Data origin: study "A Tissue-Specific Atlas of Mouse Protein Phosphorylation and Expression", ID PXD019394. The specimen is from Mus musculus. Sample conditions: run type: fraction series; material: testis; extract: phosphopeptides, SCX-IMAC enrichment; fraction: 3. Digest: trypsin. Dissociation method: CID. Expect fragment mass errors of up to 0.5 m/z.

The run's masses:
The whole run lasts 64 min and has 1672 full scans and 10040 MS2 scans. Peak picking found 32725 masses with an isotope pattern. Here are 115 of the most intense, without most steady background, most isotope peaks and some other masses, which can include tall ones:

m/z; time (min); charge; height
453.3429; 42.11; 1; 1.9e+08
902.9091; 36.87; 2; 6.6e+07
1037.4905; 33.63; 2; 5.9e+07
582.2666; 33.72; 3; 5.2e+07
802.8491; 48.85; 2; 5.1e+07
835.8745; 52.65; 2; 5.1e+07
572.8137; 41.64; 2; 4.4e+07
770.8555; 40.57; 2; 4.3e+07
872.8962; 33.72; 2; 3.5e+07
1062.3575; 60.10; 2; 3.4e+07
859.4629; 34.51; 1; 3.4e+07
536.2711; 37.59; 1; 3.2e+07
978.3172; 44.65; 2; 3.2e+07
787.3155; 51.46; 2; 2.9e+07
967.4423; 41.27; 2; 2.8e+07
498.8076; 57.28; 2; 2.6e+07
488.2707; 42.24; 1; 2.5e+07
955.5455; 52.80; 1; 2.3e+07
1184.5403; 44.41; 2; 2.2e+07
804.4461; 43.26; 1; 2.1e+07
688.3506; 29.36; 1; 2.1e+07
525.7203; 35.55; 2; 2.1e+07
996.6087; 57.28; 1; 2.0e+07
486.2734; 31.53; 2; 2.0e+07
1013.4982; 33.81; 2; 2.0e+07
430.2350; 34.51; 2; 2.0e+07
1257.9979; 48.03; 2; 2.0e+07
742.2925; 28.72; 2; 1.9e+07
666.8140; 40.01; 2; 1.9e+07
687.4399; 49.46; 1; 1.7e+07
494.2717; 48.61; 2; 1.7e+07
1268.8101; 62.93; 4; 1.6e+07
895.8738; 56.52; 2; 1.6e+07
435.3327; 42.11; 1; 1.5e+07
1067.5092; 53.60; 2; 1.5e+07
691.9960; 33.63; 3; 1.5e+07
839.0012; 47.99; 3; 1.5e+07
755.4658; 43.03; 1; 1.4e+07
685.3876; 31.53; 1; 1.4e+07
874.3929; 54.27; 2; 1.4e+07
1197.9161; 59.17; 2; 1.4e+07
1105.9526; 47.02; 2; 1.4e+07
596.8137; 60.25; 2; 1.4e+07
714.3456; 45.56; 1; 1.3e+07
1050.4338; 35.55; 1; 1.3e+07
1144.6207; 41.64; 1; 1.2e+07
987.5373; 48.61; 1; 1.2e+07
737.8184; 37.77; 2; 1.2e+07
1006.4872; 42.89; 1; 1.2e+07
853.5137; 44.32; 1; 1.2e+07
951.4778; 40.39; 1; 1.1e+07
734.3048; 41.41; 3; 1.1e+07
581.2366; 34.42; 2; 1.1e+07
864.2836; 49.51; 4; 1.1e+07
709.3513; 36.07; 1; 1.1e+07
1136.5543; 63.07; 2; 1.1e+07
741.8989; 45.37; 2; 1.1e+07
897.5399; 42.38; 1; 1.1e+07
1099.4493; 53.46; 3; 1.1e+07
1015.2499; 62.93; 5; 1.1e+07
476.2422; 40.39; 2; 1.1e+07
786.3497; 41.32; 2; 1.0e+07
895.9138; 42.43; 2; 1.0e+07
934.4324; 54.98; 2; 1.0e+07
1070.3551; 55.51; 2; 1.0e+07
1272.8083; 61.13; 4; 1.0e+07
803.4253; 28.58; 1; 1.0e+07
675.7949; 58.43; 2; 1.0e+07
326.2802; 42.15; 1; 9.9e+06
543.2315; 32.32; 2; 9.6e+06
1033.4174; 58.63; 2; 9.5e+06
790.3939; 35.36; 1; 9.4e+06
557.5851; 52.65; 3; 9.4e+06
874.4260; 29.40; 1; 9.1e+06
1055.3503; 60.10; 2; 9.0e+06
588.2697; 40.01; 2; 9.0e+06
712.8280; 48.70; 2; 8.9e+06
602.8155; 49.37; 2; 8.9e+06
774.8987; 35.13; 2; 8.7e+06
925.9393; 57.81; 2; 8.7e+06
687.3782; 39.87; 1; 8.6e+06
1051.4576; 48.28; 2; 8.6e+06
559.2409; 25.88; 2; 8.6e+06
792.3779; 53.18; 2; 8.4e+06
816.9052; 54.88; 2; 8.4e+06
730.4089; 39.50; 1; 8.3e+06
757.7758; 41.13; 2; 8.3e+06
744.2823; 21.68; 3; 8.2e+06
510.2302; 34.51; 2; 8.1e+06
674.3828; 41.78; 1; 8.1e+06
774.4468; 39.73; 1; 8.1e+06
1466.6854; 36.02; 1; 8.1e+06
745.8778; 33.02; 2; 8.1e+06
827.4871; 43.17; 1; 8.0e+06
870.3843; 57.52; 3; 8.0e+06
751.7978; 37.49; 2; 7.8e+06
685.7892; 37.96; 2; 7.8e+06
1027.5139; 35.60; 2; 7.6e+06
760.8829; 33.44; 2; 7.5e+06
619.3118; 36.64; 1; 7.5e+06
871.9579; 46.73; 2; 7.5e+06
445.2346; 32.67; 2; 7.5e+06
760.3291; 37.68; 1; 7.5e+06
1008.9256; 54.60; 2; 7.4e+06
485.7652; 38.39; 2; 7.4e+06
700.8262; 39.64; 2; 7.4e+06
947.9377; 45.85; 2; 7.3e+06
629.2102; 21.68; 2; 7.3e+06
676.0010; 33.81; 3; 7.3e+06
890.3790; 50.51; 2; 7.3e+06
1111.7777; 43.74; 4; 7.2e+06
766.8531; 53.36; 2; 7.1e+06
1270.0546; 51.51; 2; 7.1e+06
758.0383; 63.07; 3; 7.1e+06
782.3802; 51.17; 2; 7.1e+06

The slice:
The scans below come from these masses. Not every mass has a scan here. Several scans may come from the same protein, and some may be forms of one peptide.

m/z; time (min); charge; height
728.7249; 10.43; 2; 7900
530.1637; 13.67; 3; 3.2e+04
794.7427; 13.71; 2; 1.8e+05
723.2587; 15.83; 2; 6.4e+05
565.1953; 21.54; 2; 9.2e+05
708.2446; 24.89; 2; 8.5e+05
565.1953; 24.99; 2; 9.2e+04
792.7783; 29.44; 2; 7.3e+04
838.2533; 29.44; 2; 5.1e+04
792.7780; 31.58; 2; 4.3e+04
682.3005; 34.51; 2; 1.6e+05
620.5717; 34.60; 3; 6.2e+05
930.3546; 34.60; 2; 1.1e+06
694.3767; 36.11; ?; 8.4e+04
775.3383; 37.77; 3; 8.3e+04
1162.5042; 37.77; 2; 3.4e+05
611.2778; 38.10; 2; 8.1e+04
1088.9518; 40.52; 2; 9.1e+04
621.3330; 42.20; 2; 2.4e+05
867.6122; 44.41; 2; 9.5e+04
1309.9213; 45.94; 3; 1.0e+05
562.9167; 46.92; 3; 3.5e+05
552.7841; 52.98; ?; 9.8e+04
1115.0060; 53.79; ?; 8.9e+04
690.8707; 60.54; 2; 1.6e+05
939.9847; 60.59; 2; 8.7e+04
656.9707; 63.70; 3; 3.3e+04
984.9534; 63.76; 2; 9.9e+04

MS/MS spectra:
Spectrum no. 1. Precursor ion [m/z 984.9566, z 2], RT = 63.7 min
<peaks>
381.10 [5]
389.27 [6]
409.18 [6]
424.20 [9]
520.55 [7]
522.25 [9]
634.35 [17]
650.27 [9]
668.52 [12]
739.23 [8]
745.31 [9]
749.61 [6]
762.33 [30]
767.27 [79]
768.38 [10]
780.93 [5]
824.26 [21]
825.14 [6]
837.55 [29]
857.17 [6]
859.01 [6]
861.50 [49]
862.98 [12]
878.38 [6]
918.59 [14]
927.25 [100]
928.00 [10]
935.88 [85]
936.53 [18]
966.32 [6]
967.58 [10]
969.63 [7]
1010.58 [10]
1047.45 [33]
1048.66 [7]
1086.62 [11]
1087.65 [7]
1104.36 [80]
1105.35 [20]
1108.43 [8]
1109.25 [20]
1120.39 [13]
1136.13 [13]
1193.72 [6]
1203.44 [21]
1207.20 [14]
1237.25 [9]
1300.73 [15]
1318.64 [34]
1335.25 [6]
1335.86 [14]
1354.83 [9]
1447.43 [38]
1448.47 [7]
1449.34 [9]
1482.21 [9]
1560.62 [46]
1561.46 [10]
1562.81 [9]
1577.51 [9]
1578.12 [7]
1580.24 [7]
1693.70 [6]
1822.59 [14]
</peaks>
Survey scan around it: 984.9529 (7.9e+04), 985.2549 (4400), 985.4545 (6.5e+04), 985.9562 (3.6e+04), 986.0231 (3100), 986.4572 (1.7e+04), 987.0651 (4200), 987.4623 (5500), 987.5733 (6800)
Fragment ions: 389.27 [y3 +LEK], 634.35 [y5 +NM], 762.33 [y6 +Q], 861.50 [y7 +V], 1047.45 [y9 +GE], 1104.36 [y10 +G], 1203.44 [y11 +V], 1318.64 [y12 +D], 1447.43 [y13 +E], 1560.62 [y14 +I], 780.93 [y14 2+], 837.55 [y15 2+ +I], 409.18 [b4], 522.25 [b5 +I], 1108.43 [b11], 1207.20 [b12 +V], 1335.25 [b13 +Q], 1449.34 [b14 +N], 1693.70 [b16 +ML], 1822.59 [b17 +E], 745.31 [y6-NH3], 424.20 [b5-H3PO4], 767.27 [b8-H3PO4], 824.26 [b9-H3PO4], 1010.58 [b11-H3PO4], 381.10 [a4], 935.88 [prec-H3PO4 2+], 768.38 [b8-H3PO4 isotope], 825.14 [b9-H3PO4 isotope], 1105.35 [y10 isotope], 1448.47 [y13 isotope], 1561.46 [y14 isotope]
Matches:
#1 S[Phospho]AGIIEDVGGEVQNMLEK, probability 99%
Source protein: Synaptonemal complex protein 3 (Sycp3, P70281)

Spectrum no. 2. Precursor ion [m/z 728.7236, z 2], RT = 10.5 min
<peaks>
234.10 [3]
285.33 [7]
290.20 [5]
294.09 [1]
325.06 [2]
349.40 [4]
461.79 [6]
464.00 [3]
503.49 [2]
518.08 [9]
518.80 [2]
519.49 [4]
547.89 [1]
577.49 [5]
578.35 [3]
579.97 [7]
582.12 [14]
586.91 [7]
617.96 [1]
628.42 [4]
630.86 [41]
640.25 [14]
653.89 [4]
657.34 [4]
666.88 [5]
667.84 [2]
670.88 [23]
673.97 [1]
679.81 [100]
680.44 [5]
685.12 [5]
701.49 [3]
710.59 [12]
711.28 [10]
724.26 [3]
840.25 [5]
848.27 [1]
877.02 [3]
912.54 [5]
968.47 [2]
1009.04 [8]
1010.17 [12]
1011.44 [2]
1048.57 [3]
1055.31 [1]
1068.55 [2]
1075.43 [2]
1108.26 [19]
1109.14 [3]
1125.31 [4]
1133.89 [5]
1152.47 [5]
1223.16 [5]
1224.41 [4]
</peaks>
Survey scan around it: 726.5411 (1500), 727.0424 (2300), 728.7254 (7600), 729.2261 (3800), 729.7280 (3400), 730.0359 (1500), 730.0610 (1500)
Fragment ions: 234.10 [y2 +SK], 349.40 [y3 +D], 577.49 [y5 +EV], 1152.47 [y10], 1009.04 [b8], 1108.26 [b9 +V], 1223.16 [b10 +D], 657.34 [y6-NH3], 294.09 [b3-H3PO4], 518.08 [b5-H3PO4], 685.12 [b6-H3PO4], 1010.17 [b9-H3PO4], 1125.31 [b10-H3PO4], 679.81 [prec-H3PO4 2+], 1109.14 [b9 isotope]
Matches:
#1 S[Phospho]HSGS[Phospho]S[Phospho]PEVDSK, probability 85%
#2 S[Phospho]HS[Phospho]GSS[Phospho]PEVDSK, probability 10%
Source protein: Serine/arginine repetitive matrix protein 2 (Srrm2, Q8BTI8)

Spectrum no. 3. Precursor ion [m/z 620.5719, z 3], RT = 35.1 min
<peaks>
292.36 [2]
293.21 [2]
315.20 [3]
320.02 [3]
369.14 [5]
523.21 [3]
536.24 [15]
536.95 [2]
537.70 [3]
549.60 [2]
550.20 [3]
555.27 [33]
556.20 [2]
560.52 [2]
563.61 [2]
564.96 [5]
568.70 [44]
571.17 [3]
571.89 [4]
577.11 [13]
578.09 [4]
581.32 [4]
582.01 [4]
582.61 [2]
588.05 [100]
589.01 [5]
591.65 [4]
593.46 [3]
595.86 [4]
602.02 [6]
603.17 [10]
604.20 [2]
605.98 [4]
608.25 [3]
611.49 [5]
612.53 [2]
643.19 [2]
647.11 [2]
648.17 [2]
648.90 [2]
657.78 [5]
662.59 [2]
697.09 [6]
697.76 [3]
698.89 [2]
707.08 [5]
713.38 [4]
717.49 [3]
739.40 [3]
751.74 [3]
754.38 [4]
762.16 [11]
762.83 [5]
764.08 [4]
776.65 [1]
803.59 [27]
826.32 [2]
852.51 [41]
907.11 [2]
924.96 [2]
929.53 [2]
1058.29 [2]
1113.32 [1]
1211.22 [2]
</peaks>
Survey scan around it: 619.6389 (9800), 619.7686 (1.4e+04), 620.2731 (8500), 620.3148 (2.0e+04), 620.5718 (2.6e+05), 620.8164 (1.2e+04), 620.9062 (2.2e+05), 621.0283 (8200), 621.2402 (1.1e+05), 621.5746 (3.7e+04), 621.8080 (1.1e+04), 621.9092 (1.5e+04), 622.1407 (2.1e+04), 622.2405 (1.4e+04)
Fragment ions: 369.14 [y3 +PPR], 536.24 [y4 +S[Phospho]], 852.51 [y13 2+], 568.70 [y13 3+], 320.02 [b3 +GVY], 929.53 [b8], 657.78 [y11-H3PO4 2+], 803.59 [y13-H3PO4 2+], 762.16 [y12-H2O 2+ or y12-NH3 2+], 588.05 [prec-H3PO4 3+]
Matches:
#1 GVYQKAS[Phospho]DS[Phospho]DLS[Phospho]PPR, probability 90%
Source protein: BUD13 homolog (Bud13, Q8R149)

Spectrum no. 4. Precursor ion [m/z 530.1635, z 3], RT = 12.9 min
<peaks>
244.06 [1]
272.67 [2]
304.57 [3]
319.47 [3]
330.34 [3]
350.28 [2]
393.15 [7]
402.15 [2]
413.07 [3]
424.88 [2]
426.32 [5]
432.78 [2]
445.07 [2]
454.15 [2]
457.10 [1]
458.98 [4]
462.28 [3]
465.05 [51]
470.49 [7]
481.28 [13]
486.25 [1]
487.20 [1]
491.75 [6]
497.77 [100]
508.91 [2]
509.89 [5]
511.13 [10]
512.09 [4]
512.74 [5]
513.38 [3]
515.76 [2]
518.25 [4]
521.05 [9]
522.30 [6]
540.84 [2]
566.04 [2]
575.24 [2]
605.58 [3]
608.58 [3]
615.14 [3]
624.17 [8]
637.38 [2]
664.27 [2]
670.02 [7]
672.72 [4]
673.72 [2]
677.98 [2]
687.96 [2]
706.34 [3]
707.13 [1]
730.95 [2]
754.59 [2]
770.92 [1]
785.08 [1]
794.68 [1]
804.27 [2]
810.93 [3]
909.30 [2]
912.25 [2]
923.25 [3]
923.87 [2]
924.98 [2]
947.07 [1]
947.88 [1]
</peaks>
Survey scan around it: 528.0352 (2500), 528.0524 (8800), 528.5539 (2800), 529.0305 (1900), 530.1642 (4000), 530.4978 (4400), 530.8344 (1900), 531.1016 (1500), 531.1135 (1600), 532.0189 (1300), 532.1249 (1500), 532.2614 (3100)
Fragment ions: 509.89 [b4], 670.02 [b5 +C[Carbamidomethyl]], 393.15 [b6 2+ +D], 608.58 [b9 2+ +S[Phospho]S[Phospho]P], 624.17 [b10-H3PO4 2+], 672.72 [b11-H3PO4 2+], 511.13 [b8-H3PO4 2+ or y11 3+], 497.77 [prec-H3PO4 3+]
Matches:
#1 GRS[Phospho]EC[Carbamidomethyl]DS[Phospho]S[Phospho]PEPK, probability 95%
Source protein: Serine/arginine repetitive matrix protein 2 (Srrm2, Q8BTI8)

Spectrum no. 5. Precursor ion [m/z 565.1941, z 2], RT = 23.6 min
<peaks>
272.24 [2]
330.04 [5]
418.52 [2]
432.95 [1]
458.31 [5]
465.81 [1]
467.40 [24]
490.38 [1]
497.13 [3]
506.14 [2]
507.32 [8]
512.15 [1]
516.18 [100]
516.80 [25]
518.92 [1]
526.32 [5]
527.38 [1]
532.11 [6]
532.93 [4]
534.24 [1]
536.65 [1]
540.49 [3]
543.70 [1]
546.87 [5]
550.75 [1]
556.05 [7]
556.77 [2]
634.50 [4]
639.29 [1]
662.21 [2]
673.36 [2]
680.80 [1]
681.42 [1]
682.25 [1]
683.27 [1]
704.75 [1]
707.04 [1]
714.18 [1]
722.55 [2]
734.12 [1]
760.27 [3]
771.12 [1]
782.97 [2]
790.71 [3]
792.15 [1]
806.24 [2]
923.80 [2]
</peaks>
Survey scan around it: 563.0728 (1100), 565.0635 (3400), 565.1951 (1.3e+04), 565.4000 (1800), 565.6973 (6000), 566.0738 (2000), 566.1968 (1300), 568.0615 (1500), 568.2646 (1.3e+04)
Fragment ions: 272.24 [y2 +PR], 526.32 [y4 +S[Phospho]S], 506.14 [b4-H3PO4], 673.36 [b5-H3PO4], 760.27 [b6-H3PO4], 516.18 [prec-H3PO4 2+], 527.38 [y4 isotope]
Matches:
#1 S[Phospho]RS[Phospho]LS[Phospho]SPR, probability 65%
#2 S[Phospho]RS[Phospho]LSS[Phospho]PR, probability 25%
Source protein: Serine/arginine repetitive matrix protein 2 (Srrm2, Q8BTI8)

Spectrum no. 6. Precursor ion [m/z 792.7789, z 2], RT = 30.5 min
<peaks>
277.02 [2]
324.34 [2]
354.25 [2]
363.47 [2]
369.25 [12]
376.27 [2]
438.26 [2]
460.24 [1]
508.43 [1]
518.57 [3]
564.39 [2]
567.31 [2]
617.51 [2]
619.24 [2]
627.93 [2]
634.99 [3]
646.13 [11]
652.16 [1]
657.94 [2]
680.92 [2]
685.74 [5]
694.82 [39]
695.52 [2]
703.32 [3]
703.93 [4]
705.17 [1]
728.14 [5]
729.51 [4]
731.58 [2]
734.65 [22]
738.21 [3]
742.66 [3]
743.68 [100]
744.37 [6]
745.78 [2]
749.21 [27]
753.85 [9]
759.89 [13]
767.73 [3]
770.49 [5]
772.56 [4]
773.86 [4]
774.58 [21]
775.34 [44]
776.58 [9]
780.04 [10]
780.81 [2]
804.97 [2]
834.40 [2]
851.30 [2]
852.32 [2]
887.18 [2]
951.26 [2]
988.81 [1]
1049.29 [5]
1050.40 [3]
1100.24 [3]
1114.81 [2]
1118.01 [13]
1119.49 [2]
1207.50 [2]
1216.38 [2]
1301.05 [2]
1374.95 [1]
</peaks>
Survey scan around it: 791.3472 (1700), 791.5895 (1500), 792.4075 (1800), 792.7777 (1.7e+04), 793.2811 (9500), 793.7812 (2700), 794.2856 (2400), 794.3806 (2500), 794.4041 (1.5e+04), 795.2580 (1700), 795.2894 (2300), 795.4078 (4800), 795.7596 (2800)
Fragment ions: 369.25 [y3 +PPR], 851.30 [y7], 619.24 [b4], 1049.29 [b8], 1216.38 [b9 +S[Phospho]], 438.26 [y4-H3PO4], 354.25 [b3-H3PO4], 743.68 [prec-H3PO4 2+], 852.32 [y7 isotope], 1050.40 [b8 isotope]
Matches:
#1 RQS[Phospho]S[Phospho]DSDLS[Phospho]PPR, probability 45%
Source protein: BUD13 homolog (Bud13, Q8R149), if the peptide is right

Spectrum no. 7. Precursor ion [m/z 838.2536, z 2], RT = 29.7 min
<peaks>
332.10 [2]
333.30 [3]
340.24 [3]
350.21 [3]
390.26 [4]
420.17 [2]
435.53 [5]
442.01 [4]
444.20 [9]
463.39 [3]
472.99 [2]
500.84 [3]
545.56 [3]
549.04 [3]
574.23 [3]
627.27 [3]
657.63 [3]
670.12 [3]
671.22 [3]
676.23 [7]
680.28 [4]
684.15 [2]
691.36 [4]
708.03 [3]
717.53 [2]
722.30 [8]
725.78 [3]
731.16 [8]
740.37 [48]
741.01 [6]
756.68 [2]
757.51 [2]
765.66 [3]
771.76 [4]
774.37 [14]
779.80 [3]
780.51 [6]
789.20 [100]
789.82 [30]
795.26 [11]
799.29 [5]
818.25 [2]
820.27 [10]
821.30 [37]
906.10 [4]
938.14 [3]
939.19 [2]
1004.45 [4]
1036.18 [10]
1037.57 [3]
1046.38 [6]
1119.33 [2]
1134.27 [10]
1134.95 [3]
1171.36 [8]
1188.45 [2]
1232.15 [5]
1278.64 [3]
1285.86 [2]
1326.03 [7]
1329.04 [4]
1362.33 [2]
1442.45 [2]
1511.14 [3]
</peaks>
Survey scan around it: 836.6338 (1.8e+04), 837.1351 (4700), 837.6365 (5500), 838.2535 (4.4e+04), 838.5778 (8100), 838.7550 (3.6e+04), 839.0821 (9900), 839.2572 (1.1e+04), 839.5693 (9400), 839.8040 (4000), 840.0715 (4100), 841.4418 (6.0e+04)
Fragment ions: 444.20 [y4], 670.12 [y6 +PE], 1004.45 [y8 +S[Phospho]S[Phospho]], 1119.33 [y9 +D], 1232.15 [b10], 1329.04 [b11 +P], 1442.45 [b12 +L], 820.27 [y7-NH3], 1188.45 [y10-H3PO4], 574.23 [b6-H3PO4], 741.01 [b7-H3PO4], 1134.27 [b10-H3PO4], 789.20 [prec-H3PO4 2+]
Matches:
#1 GC[Carbamidomethyl]GDS[Phospho]DS[Phospho]S[Phospho]PEPLSK, probability 95%
Source protein: Synaptonemal complex protein 3 (Sycp3, P70281)

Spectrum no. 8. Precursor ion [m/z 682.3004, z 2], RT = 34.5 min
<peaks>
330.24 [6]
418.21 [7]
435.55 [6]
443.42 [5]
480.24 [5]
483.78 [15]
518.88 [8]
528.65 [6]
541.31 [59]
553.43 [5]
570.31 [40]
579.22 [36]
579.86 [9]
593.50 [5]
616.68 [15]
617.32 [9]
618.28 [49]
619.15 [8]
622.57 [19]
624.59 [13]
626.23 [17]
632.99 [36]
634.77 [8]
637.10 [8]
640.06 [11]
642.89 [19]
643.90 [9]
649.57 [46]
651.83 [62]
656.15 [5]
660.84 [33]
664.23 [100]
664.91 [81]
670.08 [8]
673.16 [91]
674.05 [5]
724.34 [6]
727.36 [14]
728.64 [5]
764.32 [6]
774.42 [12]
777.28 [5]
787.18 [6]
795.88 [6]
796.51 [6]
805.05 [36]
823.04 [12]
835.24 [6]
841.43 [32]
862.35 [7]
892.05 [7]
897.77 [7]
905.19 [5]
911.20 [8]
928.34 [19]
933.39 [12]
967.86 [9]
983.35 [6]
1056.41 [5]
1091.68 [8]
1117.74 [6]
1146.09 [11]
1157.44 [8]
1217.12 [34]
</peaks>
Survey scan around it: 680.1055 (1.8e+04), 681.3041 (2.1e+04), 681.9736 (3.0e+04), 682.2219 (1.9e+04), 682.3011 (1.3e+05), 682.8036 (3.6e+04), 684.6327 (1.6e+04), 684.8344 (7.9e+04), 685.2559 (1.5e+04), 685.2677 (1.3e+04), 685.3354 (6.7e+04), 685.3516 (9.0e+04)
Fragment ions: 541.31 [y4], 640.06 [y5 +V], 727.36 [y6 +S], 841.43 [y7 +N], 928.34 [y8 +S], 1056.41 [y9 +Q], 528.65 [y9 2+], 1157.44 [y10 +T], 579.22 [y10 2+], 637.10 [b5], 724.34 [b6 +S], 983.35 [b8 +VC[Carbamidomethyl]], 418.21 [b3-H2O], 673.16 [prec-H2O 2+]
Matches:
#1 [Carbamyl]-YTQSNSVC[Carbamidomethyl]YAK, probability 85%
Source protein: Bifunctional purine biosynthesis protein ATIC (Atic, Q9CWJ9)

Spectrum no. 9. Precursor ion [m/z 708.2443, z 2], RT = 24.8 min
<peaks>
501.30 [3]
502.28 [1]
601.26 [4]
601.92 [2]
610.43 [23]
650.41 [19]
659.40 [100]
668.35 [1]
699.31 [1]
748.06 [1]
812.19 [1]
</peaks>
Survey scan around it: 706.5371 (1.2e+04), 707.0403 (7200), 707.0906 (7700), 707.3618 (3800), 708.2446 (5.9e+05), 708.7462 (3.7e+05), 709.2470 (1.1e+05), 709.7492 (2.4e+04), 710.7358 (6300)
Fragment ions: 501.30 [y4], 650.41 [b6-H3PO4 or y5-H2O], 659.40 [prec-H3PO4 2+], 502.28 [y4 isotope]
Matches:
#1 RS[Phospho]LS[Phospho]GSS[Phospho]PC[Carbamidomethyl]PK, probability 15%
#2 RS[Phospho]LSGS[Phospho]S[Phospho]PC[Carbamidomethyl]PK, probability 10%
#3 RSLS[Phospho]GS[Phospho]S[Phospho]PC[Carbamidomethyl]PK, probability 10%
Source protein: Serine/arginine repetitive matrix protein 2 (Srrm2, Q8BTI8), if the peptide is right

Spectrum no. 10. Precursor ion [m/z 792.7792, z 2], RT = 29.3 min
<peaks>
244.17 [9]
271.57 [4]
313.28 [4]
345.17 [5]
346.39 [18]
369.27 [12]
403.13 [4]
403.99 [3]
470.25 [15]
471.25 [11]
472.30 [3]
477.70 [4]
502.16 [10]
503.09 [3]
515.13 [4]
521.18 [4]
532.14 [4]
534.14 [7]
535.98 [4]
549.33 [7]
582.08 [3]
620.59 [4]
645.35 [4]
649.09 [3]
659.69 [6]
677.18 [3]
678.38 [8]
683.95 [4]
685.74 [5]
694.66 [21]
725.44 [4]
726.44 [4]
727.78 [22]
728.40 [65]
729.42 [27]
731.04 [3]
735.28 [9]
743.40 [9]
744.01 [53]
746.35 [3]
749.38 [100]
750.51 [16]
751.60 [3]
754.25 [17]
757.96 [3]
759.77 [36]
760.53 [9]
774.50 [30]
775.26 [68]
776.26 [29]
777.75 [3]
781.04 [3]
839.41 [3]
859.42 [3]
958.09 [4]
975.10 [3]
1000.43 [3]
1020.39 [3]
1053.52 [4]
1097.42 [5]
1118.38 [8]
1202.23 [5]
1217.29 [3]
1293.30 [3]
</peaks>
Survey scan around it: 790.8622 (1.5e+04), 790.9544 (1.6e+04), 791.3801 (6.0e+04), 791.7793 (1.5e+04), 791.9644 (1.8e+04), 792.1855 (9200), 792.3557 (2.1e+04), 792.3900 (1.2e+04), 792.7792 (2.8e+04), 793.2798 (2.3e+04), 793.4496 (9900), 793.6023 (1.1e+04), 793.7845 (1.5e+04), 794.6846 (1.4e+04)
Fragment ions: none made
Matches: no confident match

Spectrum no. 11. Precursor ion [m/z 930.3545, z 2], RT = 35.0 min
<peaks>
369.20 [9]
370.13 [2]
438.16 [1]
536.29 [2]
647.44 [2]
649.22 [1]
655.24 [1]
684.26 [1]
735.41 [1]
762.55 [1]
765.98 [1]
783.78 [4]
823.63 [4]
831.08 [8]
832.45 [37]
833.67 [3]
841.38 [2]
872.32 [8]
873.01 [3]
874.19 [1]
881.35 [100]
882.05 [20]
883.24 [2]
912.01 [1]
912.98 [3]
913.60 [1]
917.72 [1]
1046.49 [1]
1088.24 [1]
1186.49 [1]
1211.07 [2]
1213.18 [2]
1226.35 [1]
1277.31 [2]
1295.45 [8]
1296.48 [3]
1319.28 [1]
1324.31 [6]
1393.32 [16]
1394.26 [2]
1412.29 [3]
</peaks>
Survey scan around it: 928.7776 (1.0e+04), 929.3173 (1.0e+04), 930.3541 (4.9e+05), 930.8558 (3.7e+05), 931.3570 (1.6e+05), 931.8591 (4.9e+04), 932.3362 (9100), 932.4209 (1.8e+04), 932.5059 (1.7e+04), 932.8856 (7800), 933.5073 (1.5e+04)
Fragment ions: 369.20 [y3 +PPR], 536.29 [y4 +S[Phospho]], 1213.18 [y9], 1412.29 [y11 +KA], 647.44 [b6], 1324.31 [b11], 438.16 [y4-H3PO4], 912.98 [y7-H2O], 831.08 [b8-H3PO4], 1226.35 [b11-H3PO4], 1393.32 [b12-H3PO4], 881.35 [prec-H3PO4 2+], 370.13 [y3 isotope]
Matches:
#1 GVYQKAS[Phospho]DS[Phospho]DLS[Phospho]PPR, probability 98%
Source protein: BUD13 homolog (Bud13, Q8R149)

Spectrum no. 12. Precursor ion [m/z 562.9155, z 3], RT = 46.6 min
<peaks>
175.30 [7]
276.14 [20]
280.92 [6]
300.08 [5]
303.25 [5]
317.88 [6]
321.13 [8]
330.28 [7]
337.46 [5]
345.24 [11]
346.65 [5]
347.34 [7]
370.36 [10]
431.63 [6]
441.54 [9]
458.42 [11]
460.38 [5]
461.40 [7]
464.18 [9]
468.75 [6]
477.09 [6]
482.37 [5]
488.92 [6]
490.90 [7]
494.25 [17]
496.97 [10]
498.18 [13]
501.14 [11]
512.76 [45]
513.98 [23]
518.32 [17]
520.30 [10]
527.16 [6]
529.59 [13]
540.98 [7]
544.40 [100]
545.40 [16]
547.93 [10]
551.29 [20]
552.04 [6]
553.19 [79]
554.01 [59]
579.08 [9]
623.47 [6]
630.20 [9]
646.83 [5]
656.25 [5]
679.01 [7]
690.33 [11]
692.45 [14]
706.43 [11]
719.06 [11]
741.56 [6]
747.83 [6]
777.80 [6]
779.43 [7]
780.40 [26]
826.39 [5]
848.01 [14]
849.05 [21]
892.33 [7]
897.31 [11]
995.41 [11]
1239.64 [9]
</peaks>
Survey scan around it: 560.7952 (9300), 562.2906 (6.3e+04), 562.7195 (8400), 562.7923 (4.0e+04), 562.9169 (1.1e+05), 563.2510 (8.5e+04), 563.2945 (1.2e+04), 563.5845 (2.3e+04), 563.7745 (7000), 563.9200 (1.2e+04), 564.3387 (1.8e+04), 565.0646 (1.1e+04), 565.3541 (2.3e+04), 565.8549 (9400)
Fragment ions: none made
Matches: not identified

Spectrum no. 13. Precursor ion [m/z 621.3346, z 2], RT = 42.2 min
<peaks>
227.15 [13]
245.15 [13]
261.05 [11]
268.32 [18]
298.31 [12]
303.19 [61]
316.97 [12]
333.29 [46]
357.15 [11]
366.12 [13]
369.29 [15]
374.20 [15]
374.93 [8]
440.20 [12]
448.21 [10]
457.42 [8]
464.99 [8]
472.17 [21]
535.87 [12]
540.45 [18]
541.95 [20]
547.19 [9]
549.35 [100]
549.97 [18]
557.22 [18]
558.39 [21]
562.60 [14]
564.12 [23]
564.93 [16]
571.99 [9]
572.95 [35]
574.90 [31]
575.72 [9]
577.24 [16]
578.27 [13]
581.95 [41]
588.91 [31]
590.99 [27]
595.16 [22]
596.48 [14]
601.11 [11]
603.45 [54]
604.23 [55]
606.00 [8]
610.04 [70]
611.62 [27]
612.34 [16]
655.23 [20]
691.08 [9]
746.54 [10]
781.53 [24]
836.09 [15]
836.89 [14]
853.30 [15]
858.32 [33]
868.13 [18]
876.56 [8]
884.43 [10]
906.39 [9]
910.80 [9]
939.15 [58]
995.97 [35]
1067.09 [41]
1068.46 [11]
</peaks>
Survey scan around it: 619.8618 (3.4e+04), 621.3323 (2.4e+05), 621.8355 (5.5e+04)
Fragment ions: 303.19 [y3 +GAR], 601.11 [y6 +NLA], 858.32 [y9 +SAV], 464.99 [y10 2+ +A], 549.35 [y12 2+ +PA], 541.95 [b6], 868.13 [b9 +VNL], 939.15 [b10 +A], 1067.09 [b12 +GA], 612.34 [prec-H2O 2+]
Matches:
#1 [Carbamyl]-TPAASAVNLAGAR, probability 90%
Source protein: Serine/arginine repetitive matrix protein 2 (Srrm2, Q8BTI8)

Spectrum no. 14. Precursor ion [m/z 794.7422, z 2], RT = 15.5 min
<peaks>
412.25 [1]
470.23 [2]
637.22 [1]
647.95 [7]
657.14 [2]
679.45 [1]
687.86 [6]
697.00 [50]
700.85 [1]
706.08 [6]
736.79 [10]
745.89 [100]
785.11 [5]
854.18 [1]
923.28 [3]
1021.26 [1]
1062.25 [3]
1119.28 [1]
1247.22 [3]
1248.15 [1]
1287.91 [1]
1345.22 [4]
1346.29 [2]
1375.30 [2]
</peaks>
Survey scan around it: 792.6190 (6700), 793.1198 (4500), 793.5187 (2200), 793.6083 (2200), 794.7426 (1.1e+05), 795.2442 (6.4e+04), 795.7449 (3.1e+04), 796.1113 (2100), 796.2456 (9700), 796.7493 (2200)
Fragment ions: 470.23 [y4], 637.22 [y5 +S[Phospho]], 1375.30 [y10], 785.11 [b6], 1119.28 [b8 +S[Phospho]S[Phospho]], 1345.22 [b10 +PE], 1062.25 [y8-NH3], 412.25 [b4-H3PO4], 854.18 [b7-H3PO4], 1021.26 [b8-H3PO4], 1247.22 [b10-H3PO4], 745.89 [prec-H3PO4 2+], 1248.15 [b10-H3PO4 isotope], 1346.29 [b10 isotope]
Matches:
#1 GRS[Phospho]EC[Carbamidomethyl]DS[Phospho]S[Phospho]PEPK, probability 95%
Source protein: Serine/arginine repetitive matrix protein 2 (Srrm2, Q8BTI8)

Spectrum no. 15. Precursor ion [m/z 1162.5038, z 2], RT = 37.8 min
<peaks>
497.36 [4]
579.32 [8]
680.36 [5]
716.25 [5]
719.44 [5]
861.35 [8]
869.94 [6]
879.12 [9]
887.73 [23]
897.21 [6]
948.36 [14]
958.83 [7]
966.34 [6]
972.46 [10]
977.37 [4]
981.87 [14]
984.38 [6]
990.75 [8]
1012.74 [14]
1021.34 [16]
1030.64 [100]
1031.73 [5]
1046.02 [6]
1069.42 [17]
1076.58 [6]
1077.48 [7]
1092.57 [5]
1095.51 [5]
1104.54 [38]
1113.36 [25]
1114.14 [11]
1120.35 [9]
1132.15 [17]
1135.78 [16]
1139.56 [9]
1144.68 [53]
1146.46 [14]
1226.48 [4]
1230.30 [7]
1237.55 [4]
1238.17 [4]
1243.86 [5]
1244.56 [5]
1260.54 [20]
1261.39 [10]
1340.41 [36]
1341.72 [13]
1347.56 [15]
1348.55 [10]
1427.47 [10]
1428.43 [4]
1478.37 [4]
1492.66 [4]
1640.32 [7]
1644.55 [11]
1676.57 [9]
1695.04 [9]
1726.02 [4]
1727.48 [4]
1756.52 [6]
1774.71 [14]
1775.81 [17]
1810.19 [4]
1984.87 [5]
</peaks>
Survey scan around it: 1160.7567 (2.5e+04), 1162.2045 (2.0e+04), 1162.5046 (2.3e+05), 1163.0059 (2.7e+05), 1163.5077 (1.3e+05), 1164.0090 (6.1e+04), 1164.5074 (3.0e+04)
Fragment ions: 579.32 [y5], 680.36 [y6 +T], 972.46 [y8 +EY], 1069.42 [y9 +P], 1340.41 [y12 +PSS], 1427.47 [y13 +S], 1774.71 [y16 +PSY], 887.73 [y16 2+], 1030.64 [y19 2+ +PTS], 897.21 [b8], 984.38 [b9 +S], 1644.55 [b15], 1226.48 [y11-NH3], 1492.66 [y14-H3PO4], 1676.57 [y16-H3PO4], 1756.52 [y16-H2O], 1021.34 [y19-H2O 2+], 716.25 [b7-H2O], 966.34 [b9-H2O], 1237.55 [b12-H2O], 1727.48 [b16-H2O], 879.12 [b8-H2O or y16-H2O 2+], 981.87 [y18 2+ or y19-H3PO4 2+], 1113.36 [prec-H3PO4 2+], 1428.43 [y13 isotope], 1775.81 [y16 isotope]
Matches:
#1 YTPTSPSYSPSSPEYTPAS[Phospho]PK, probability 85%
#2 YTPTSPSYSPSSPEYT[Phospho]PASPK, probability 15%
Source protein: DNA-directed RNA polymerase II subunit RPB1 (Polr2a, P08775)

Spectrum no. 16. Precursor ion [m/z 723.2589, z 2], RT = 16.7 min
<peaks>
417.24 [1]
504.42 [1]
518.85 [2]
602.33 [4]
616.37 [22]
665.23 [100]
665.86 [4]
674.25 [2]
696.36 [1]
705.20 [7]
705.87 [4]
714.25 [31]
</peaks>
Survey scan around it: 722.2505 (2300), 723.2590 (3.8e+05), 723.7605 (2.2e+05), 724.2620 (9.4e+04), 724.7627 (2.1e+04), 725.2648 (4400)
Fragment ions: 417.24 [y3 +KNR], 602.33 [y9 2+], 714.25 [prec-H2O 2+]
Matches:
#1 EIS[Phospho]S[Phospho]S[Phospho]PTSKNR, probability 40%
#2 EIS[Phospho]SS[Phospho]PT[Phospho]SKNR, probability 15%
#3 EIS[Phospho]SS[Phospho]PTS[Phospho]KNR, probability 15%
#4 EIS[Phospho]S[Phospho]SPT[Phospho]SKNR, probability 5%
Source protein: Serine/arginine repetitive matrix protein 2 (Srrm2, Q8BTI8), if the peptide is right

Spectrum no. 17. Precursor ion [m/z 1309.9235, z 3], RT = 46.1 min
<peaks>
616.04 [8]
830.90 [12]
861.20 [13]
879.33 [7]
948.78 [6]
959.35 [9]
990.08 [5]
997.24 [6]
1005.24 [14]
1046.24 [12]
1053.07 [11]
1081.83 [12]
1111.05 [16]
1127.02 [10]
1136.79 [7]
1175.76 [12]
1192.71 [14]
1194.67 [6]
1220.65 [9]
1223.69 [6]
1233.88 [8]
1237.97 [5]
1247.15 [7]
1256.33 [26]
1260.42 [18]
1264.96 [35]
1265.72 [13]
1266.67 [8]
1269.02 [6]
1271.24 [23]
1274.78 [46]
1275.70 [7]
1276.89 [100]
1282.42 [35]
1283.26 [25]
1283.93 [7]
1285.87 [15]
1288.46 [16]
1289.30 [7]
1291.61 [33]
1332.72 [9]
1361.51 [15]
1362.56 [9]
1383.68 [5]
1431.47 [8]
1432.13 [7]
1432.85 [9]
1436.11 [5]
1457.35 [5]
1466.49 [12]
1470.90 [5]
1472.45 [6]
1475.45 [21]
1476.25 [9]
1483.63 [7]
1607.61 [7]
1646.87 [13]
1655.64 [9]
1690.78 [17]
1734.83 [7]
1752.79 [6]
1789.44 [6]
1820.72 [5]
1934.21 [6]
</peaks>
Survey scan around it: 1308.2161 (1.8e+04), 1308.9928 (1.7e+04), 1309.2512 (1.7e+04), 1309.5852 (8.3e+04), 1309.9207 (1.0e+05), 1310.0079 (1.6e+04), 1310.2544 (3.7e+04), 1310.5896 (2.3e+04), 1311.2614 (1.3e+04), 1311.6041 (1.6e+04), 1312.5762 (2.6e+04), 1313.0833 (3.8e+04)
Fragment ions: 1274.78 [y12], 1361.51 [y13 +S], 1282.42 [y23 2+], 1332.72 [y24 2+ +T], 1431.47 [y26 2+ +PT], 1475.45 [y27 2+ +S], 1655.64 [y30 2+ +PTY], 616.04 [b5], 1283.93 [y24-H3PO4 2+], 1646.87 [y30-H2O 2+], 879.33 [b8-H3PO4], 1046.24 [b9-H2O], 1734.83 [b15-NH3], 1820.72 [b16-H3PO4], 1192.71 [b21-H2O 2+], 959.35 [b8-H2O or b17-H3PO4 2+], 1276.89 [prec-H3PO4 3+], 1275.70 [y12 isotope]
Matches:
#1 YSPTS[Phospho]PTYSPTTPKYS[Phospho]PTSPTYSPTSPVYTPTSPK with an M+2 precursor, probability 35%
#2 YS[Phospho]PTSPTYSPTTPKYS[Phospho]PTSPTYSPTSPVYTPTSPK with an M+2 precursor, probability 35%
#3 YSPTSPTYS[Phospho]PTTPKYS[Phospho]PTSPTYSPTSPVYTPTSPK with an M+2 precursor, probability 5%
#4 YSPT[Phospho]SPTYSPTTPKYSPTS[Phospho]PTYSPTSPVYTPTSPK with an M+2 precursor, probability 5%
Source protein: DNA-directed RNA polymerase II subunit RPB1 (Polr2a, P08775), if the peptide is right

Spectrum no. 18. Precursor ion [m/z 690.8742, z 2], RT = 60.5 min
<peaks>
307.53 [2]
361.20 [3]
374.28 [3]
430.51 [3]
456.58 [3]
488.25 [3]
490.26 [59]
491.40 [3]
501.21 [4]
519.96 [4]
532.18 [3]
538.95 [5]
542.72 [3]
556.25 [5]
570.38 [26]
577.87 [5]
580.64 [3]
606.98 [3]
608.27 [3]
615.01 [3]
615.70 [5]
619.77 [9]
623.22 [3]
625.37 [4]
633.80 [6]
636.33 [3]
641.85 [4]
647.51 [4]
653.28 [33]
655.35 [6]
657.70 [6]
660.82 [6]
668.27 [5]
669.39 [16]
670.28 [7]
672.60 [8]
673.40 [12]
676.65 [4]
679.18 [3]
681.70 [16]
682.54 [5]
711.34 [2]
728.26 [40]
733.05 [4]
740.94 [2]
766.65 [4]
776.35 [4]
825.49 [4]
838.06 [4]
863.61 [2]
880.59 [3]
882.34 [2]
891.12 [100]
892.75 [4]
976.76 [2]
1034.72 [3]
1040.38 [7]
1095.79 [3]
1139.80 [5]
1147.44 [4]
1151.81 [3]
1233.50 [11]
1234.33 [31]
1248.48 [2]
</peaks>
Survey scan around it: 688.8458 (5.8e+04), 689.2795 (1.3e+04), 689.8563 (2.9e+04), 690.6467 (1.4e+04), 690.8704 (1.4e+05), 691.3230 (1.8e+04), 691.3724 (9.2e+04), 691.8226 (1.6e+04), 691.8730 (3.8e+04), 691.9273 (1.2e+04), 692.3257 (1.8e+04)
Fragment ions: 490.26 [y4], 653.28 [y5 +Y], 1040.38 [y8 +C[Carbamidomethyl]NL], 570.38 [y9 2+ +V], 619.77 [y10 2+ +V], 501.21 [b4], 728.26 [b6 +NL], 891.12 [b7 +Y], 1234.33 [b10 +PFV], 636.33 [y5-NH3], 711.34 [b6-NH3], 681.70 [prec-H2O 2+], 491.40 [y4 isotope]
Matches:
#1 [Carbamyl]-VVVC[Carbamidomethyl]NLYPFVK, probability 90%
Source protein: Bifunctional purine biosynthesis protein ATIC (Atic, Q9CWJ9)

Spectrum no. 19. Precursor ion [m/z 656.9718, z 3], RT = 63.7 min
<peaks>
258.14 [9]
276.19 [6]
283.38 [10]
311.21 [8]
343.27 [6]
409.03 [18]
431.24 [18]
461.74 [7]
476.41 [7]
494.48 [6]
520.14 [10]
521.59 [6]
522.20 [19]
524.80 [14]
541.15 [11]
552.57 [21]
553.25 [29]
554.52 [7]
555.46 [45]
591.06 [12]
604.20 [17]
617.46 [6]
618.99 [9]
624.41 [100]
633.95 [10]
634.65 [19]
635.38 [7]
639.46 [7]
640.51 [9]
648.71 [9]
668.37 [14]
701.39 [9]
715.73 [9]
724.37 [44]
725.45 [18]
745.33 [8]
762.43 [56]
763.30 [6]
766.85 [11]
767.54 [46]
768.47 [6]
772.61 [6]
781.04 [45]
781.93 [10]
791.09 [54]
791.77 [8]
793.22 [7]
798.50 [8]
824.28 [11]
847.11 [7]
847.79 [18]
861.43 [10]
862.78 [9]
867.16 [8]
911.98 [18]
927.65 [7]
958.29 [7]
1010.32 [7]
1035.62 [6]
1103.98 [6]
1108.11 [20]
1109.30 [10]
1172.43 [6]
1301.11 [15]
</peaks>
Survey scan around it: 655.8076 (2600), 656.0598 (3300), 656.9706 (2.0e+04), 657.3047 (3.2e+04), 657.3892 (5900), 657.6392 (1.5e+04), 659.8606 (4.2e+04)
Same neutral mass as scan 1, in a different charge state and at about the same time. Shared peaks include that scan's b4, b5, y6, y7 and y14 2+.
Fragment ions: 276.19 [y2 +EK], 520.14 [y4 +ML], 762.43 [y6 +QN], 861.43 [y7 +V], 431.24 [y7 2+], 552.57 [y10 2+ +GGE], 724.37 [y13 2+ +EDV], 781.04 [y14 2+ +I], 409.03 [b4], 522.20 [b5 +I], 461.74 [b9 2+], 604.20 [b12 2+ +GEV], 791.09 [b15 2+ +QNM], 847.79 [b16 2+ +L], 911.98 [b17 2+ +E], 258.14 [y2-H2O], 745.33 [y6-NH3], 311.21 [b4-H3PO4], 767.54 [b8-H3PO4], 1010.32 [b11-H3PO4], 798.50 [b16-H3PO4 2+], 862.78 [b17-H3PO4 2+], 668.37 [b13 2+ or b7-H3PO4], 624.41 [prec-H3PO4 3+], 763.30 [y6 isotope], 768.47 [b8-H3PO4 isotope]
Matches:
#1 S[Phospho]AGIIEDVGGEVQNMLEK, probability 99%
Source protein: Synaptonemal complex protein 3 (Sycp3, P70281)

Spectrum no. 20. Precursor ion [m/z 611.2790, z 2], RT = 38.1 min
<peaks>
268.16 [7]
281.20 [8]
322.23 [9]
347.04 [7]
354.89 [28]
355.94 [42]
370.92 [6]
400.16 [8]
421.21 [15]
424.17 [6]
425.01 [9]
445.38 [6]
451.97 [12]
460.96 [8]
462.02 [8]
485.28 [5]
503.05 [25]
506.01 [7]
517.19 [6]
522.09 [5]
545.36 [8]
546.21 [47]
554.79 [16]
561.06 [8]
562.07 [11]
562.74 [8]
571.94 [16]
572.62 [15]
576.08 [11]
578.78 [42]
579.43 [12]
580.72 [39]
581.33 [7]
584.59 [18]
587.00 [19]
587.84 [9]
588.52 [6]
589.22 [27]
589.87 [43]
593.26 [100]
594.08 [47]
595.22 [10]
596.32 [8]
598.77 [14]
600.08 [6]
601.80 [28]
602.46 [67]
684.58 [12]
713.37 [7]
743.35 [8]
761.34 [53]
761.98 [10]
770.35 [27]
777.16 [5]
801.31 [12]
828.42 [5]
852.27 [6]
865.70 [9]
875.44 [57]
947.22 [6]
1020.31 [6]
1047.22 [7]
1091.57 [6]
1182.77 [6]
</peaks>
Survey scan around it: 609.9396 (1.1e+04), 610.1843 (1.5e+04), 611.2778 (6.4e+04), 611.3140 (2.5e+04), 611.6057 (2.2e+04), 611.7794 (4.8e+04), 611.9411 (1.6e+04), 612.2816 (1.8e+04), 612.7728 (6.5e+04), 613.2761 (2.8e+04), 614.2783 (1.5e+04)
Fragment ions: 322.23 [y2 +FR], 421.21 [y3 +V], 761.34 [y6 +PNE], 875.44 [y7 +N], 503.05 [y8 2+ +E], 1091.57 [y9 +S], 546.21 [y9 2+], 347.04 [b3 +[Carbamyl]-SSE], 460.96 [b4 +N], 801.31 [b7 +PNE], 1047.22 [b9 +VF], 743.35 [y6-H2O], 602.46 [prec-H2O 2+]
Matches:
#1 [Carbamyl]-SSENPNEVFR, probability 75%
Source protein: Ubiquitin carboxyl-terminal hydrolase 5 (Usp5, P56399), if the peptide is right

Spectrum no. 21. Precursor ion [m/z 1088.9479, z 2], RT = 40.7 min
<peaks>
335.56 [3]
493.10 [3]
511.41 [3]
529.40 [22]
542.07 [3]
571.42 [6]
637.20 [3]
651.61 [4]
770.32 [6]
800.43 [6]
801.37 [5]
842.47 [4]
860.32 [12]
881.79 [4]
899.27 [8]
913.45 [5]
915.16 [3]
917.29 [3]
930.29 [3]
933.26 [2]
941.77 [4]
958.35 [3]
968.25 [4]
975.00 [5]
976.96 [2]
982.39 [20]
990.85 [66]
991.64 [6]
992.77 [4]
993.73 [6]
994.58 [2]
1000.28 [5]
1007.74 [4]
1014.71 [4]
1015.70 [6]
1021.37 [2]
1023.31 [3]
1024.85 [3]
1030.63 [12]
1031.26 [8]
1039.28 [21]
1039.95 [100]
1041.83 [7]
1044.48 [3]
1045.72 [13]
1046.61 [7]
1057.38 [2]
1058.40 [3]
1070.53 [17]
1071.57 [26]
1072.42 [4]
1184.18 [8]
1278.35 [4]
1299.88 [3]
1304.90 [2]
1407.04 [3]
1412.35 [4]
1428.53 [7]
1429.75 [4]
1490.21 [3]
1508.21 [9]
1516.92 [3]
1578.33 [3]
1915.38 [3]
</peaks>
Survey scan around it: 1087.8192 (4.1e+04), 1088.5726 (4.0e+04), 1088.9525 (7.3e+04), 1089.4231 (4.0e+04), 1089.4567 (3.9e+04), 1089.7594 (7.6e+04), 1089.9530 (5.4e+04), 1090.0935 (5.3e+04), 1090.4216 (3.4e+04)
Fragment ions: 571.42 [y5], 770.32 [y7 +KA], 899.27 [y8 +E], 1428.53 [y13], 1031.26 [y18 2+], 1278.35 [b11], 842.47 [y16-H3PO4 2+], 982.39 [y18-H3PO4 2+], 860.32 [b7-H2O], 1508.21 [b14-H3PO4], 1578.33 [a14], 1039.95 [prec-H3PO4 2+]
Matches:
#1 DLS[Phospho]GS[Phospho]EEDVADEKAPVIDK, probability 99%
Source protein: Synaptonemal complex protein 3 (Sycp3, P70281)

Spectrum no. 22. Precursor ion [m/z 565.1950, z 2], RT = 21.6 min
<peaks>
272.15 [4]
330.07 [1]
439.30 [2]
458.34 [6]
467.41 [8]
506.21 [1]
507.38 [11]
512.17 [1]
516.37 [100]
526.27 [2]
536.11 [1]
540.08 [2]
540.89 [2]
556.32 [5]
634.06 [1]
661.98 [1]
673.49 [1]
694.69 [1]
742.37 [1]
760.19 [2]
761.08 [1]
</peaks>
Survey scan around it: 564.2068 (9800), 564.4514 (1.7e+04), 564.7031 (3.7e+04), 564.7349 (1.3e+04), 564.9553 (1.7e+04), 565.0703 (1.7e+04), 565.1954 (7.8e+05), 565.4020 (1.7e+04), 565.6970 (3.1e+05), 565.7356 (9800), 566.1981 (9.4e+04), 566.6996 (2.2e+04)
Fragment ions: 272.15 [y2 +PR], 526.27 [y4 +SS[Phospho]], 506.21 [b4-H3PO4], 760.19 [b6-H3PO4], 516.37 [prec-H3PO4 2+], 556.32 [prec-H2O 2+], 761.08 [b6-H3PO4 isotope]
Matches:
#1 S[Phospho]RS[Phospho]LSS[Phospho]PR, probability 70%
#2 S[Phospho]RS[Phospho]LS[Phospho]SPR, probability 10%
Source protein: Serine/arginine repetitive matrix protein 2 (Srrm2, Q8BTI8), if the peptide is right

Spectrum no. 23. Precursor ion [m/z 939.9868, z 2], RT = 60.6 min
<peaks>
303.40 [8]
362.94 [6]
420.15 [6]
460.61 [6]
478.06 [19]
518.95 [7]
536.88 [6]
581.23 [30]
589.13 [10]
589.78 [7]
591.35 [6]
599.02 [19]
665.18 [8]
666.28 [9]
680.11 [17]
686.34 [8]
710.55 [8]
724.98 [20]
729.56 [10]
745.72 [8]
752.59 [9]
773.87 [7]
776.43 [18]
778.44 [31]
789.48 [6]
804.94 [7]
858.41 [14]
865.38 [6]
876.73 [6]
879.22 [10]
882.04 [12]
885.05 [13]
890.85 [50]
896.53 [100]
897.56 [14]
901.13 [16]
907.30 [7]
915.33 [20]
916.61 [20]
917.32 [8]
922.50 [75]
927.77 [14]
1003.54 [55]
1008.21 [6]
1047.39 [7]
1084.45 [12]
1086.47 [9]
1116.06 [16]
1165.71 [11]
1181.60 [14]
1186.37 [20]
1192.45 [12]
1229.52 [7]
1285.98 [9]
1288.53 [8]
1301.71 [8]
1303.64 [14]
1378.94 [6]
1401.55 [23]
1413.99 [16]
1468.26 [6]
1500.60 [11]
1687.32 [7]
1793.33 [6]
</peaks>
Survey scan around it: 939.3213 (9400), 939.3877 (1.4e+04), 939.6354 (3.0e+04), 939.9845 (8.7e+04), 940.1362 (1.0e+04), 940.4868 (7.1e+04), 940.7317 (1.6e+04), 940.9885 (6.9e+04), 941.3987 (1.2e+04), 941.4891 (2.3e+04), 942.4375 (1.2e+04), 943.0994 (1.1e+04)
Fragment ions: 478.06 [y4], 591.35 [y5 +I], 916.61 [y8 +PVE], 1003.54 [y9 +S], 1229.52 [y11 +LL], 1413.99 [y13 +AI], 1288.53 [b12], 1401.55 [b13 +I], 665.18 [b7-H3PO4], 778.44 [b8-H3PO4], 858.41 [b8-H2O], 865.38 [b9-H3PO4], 1303.64 [b13-H3PO4], 890.85 [prec-H3PO4 2+]
Matches:
#1 S[Phospho]PNSAILLSPVEIPFSK, probability 90%
#2 SPNS[Phospho]AILLSPVEIPFSK, probability 5%
Source protein: Syntabulin (Sybu, Q8BHS8)

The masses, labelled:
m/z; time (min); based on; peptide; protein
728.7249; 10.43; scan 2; S[Phospho]HSGS[Phospho]S[Phospho]PEVDSK (site uncertain); Srrm2
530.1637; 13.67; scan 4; GRS[Phospho]EC[Carbamidomethyl]DS[Phospho]S[Phospho]PEPK; Srrm2
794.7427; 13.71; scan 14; GRS[Phospho]EC[Carbamidomethyl]DS[Phospho]S[Phospho]PEPK; Srrm2
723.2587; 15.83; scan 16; EIS[Phospho]S[Phospho]S[Phospho]PTSKNR (only a guess); Srrm2, if the peptide is right
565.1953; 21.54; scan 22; S[Phospho]RS[Phospho]LSS[Phospho]PR (uncertain); Srrm2, if the peptide is right
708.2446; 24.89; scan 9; RS[Phospho]LS[Phospho]GSS[Phospho]PC[Carbamidomethyl]PK (only a guess); Srrm2, if the peptide is right
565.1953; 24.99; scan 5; S[Phospho]RS[Phospho]LS[Phospho]SPR (site uncertain); Srrm2
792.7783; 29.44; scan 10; unlabelled; -
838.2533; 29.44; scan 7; GC[Carbamidomethyl]GDS[Phospho]DS[Phospho]S[Phospho]PEPLSK; Sycp3
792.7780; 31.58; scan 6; RQS[Phospho]S[Phospho]DSDLS[Phospho]PPR (only a guess); Bud13, if the peptide is right
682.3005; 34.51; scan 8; [Carbamyl]-YTQSNSVC[Carbamidomethyl]YAK; Atic
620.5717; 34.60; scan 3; GVYQKAS[Phospho]DS[Phospho]DLS[Phospho]PPR; Bud13
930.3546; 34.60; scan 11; GVYQKAS[Phospho]DS[Phospho]DLS[Phospho]PPR; Bud13
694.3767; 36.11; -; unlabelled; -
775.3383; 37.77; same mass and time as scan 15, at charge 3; YTPTSPSYSPSSPEYTPAS[Phospho]PK (site uncertain); Polr2a
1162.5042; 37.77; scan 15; YTPTSPSYSPSSPEYTPAS[Phospho]PK (site uncertain); Polr2a
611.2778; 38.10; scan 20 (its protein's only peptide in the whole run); [Carbamyl]-SSENPNEVFR (uncertain); Usp5, if the peptide is right (rests on one peptide)
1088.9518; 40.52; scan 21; DLS[Phospho]GS[Phospho]EEDVADEKAPVIDK; Sycp3
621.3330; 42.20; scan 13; [Carbamyl]-TPAASAVNLAGAR; Srrm2
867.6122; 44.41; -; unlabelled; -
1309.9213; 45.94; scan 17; YSPTS[Phospho]PTYSPTTPKYS[Phospho]PTSPTYSPTSPVYTPTSPK with an M+2 precursor (only a guess); Polr2a, if the peptide is right
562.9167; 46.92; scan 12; unlabelled; -
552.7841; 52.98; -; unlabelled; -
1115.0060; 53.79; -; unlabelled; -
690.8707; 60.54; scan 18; [Carbamyl]-VVVC[Carbamidomethyl]NLYPFVK; Atic
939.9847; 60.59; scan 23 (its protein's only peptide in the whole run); S[Phospho]PNSAILLSPVEIPFSK (site uncertain); Sybu (rests on one peptide)
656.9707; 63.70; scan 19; S[Phospho]AGIIEDVGGEVQNMLEK; Sycp3
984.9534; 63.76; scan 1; S[Phospho]AGIIEDVGGEVQNMLEK; Sycp3

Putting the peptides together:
- Scans 1, 7, 19 and 21: 3 peptides of Synaptonemal complex protein 3 (Sycp3, P70281). These scans cover residues 4-17, 53-71 and 77-94 of its 254 residues.
- Scans 2, 4, 5, 13 and 14: 4 peptides of Serine/arginine repetitive matrix protein 2 (Srrm2, Q8BTI8). These scans cover residues 757-764, 1432-1443, 1533-1544 and 2241-2253 of its 2703 residues. Scans 9, 16 and 22 may belong here too.
- Scans 8 and 18: 2 peptides of Bifunctional purine biosynthesis protein ATIC (Atic, Q9CWJ9). These scans cover residues 98-108 and 427-437 of its 592 residues.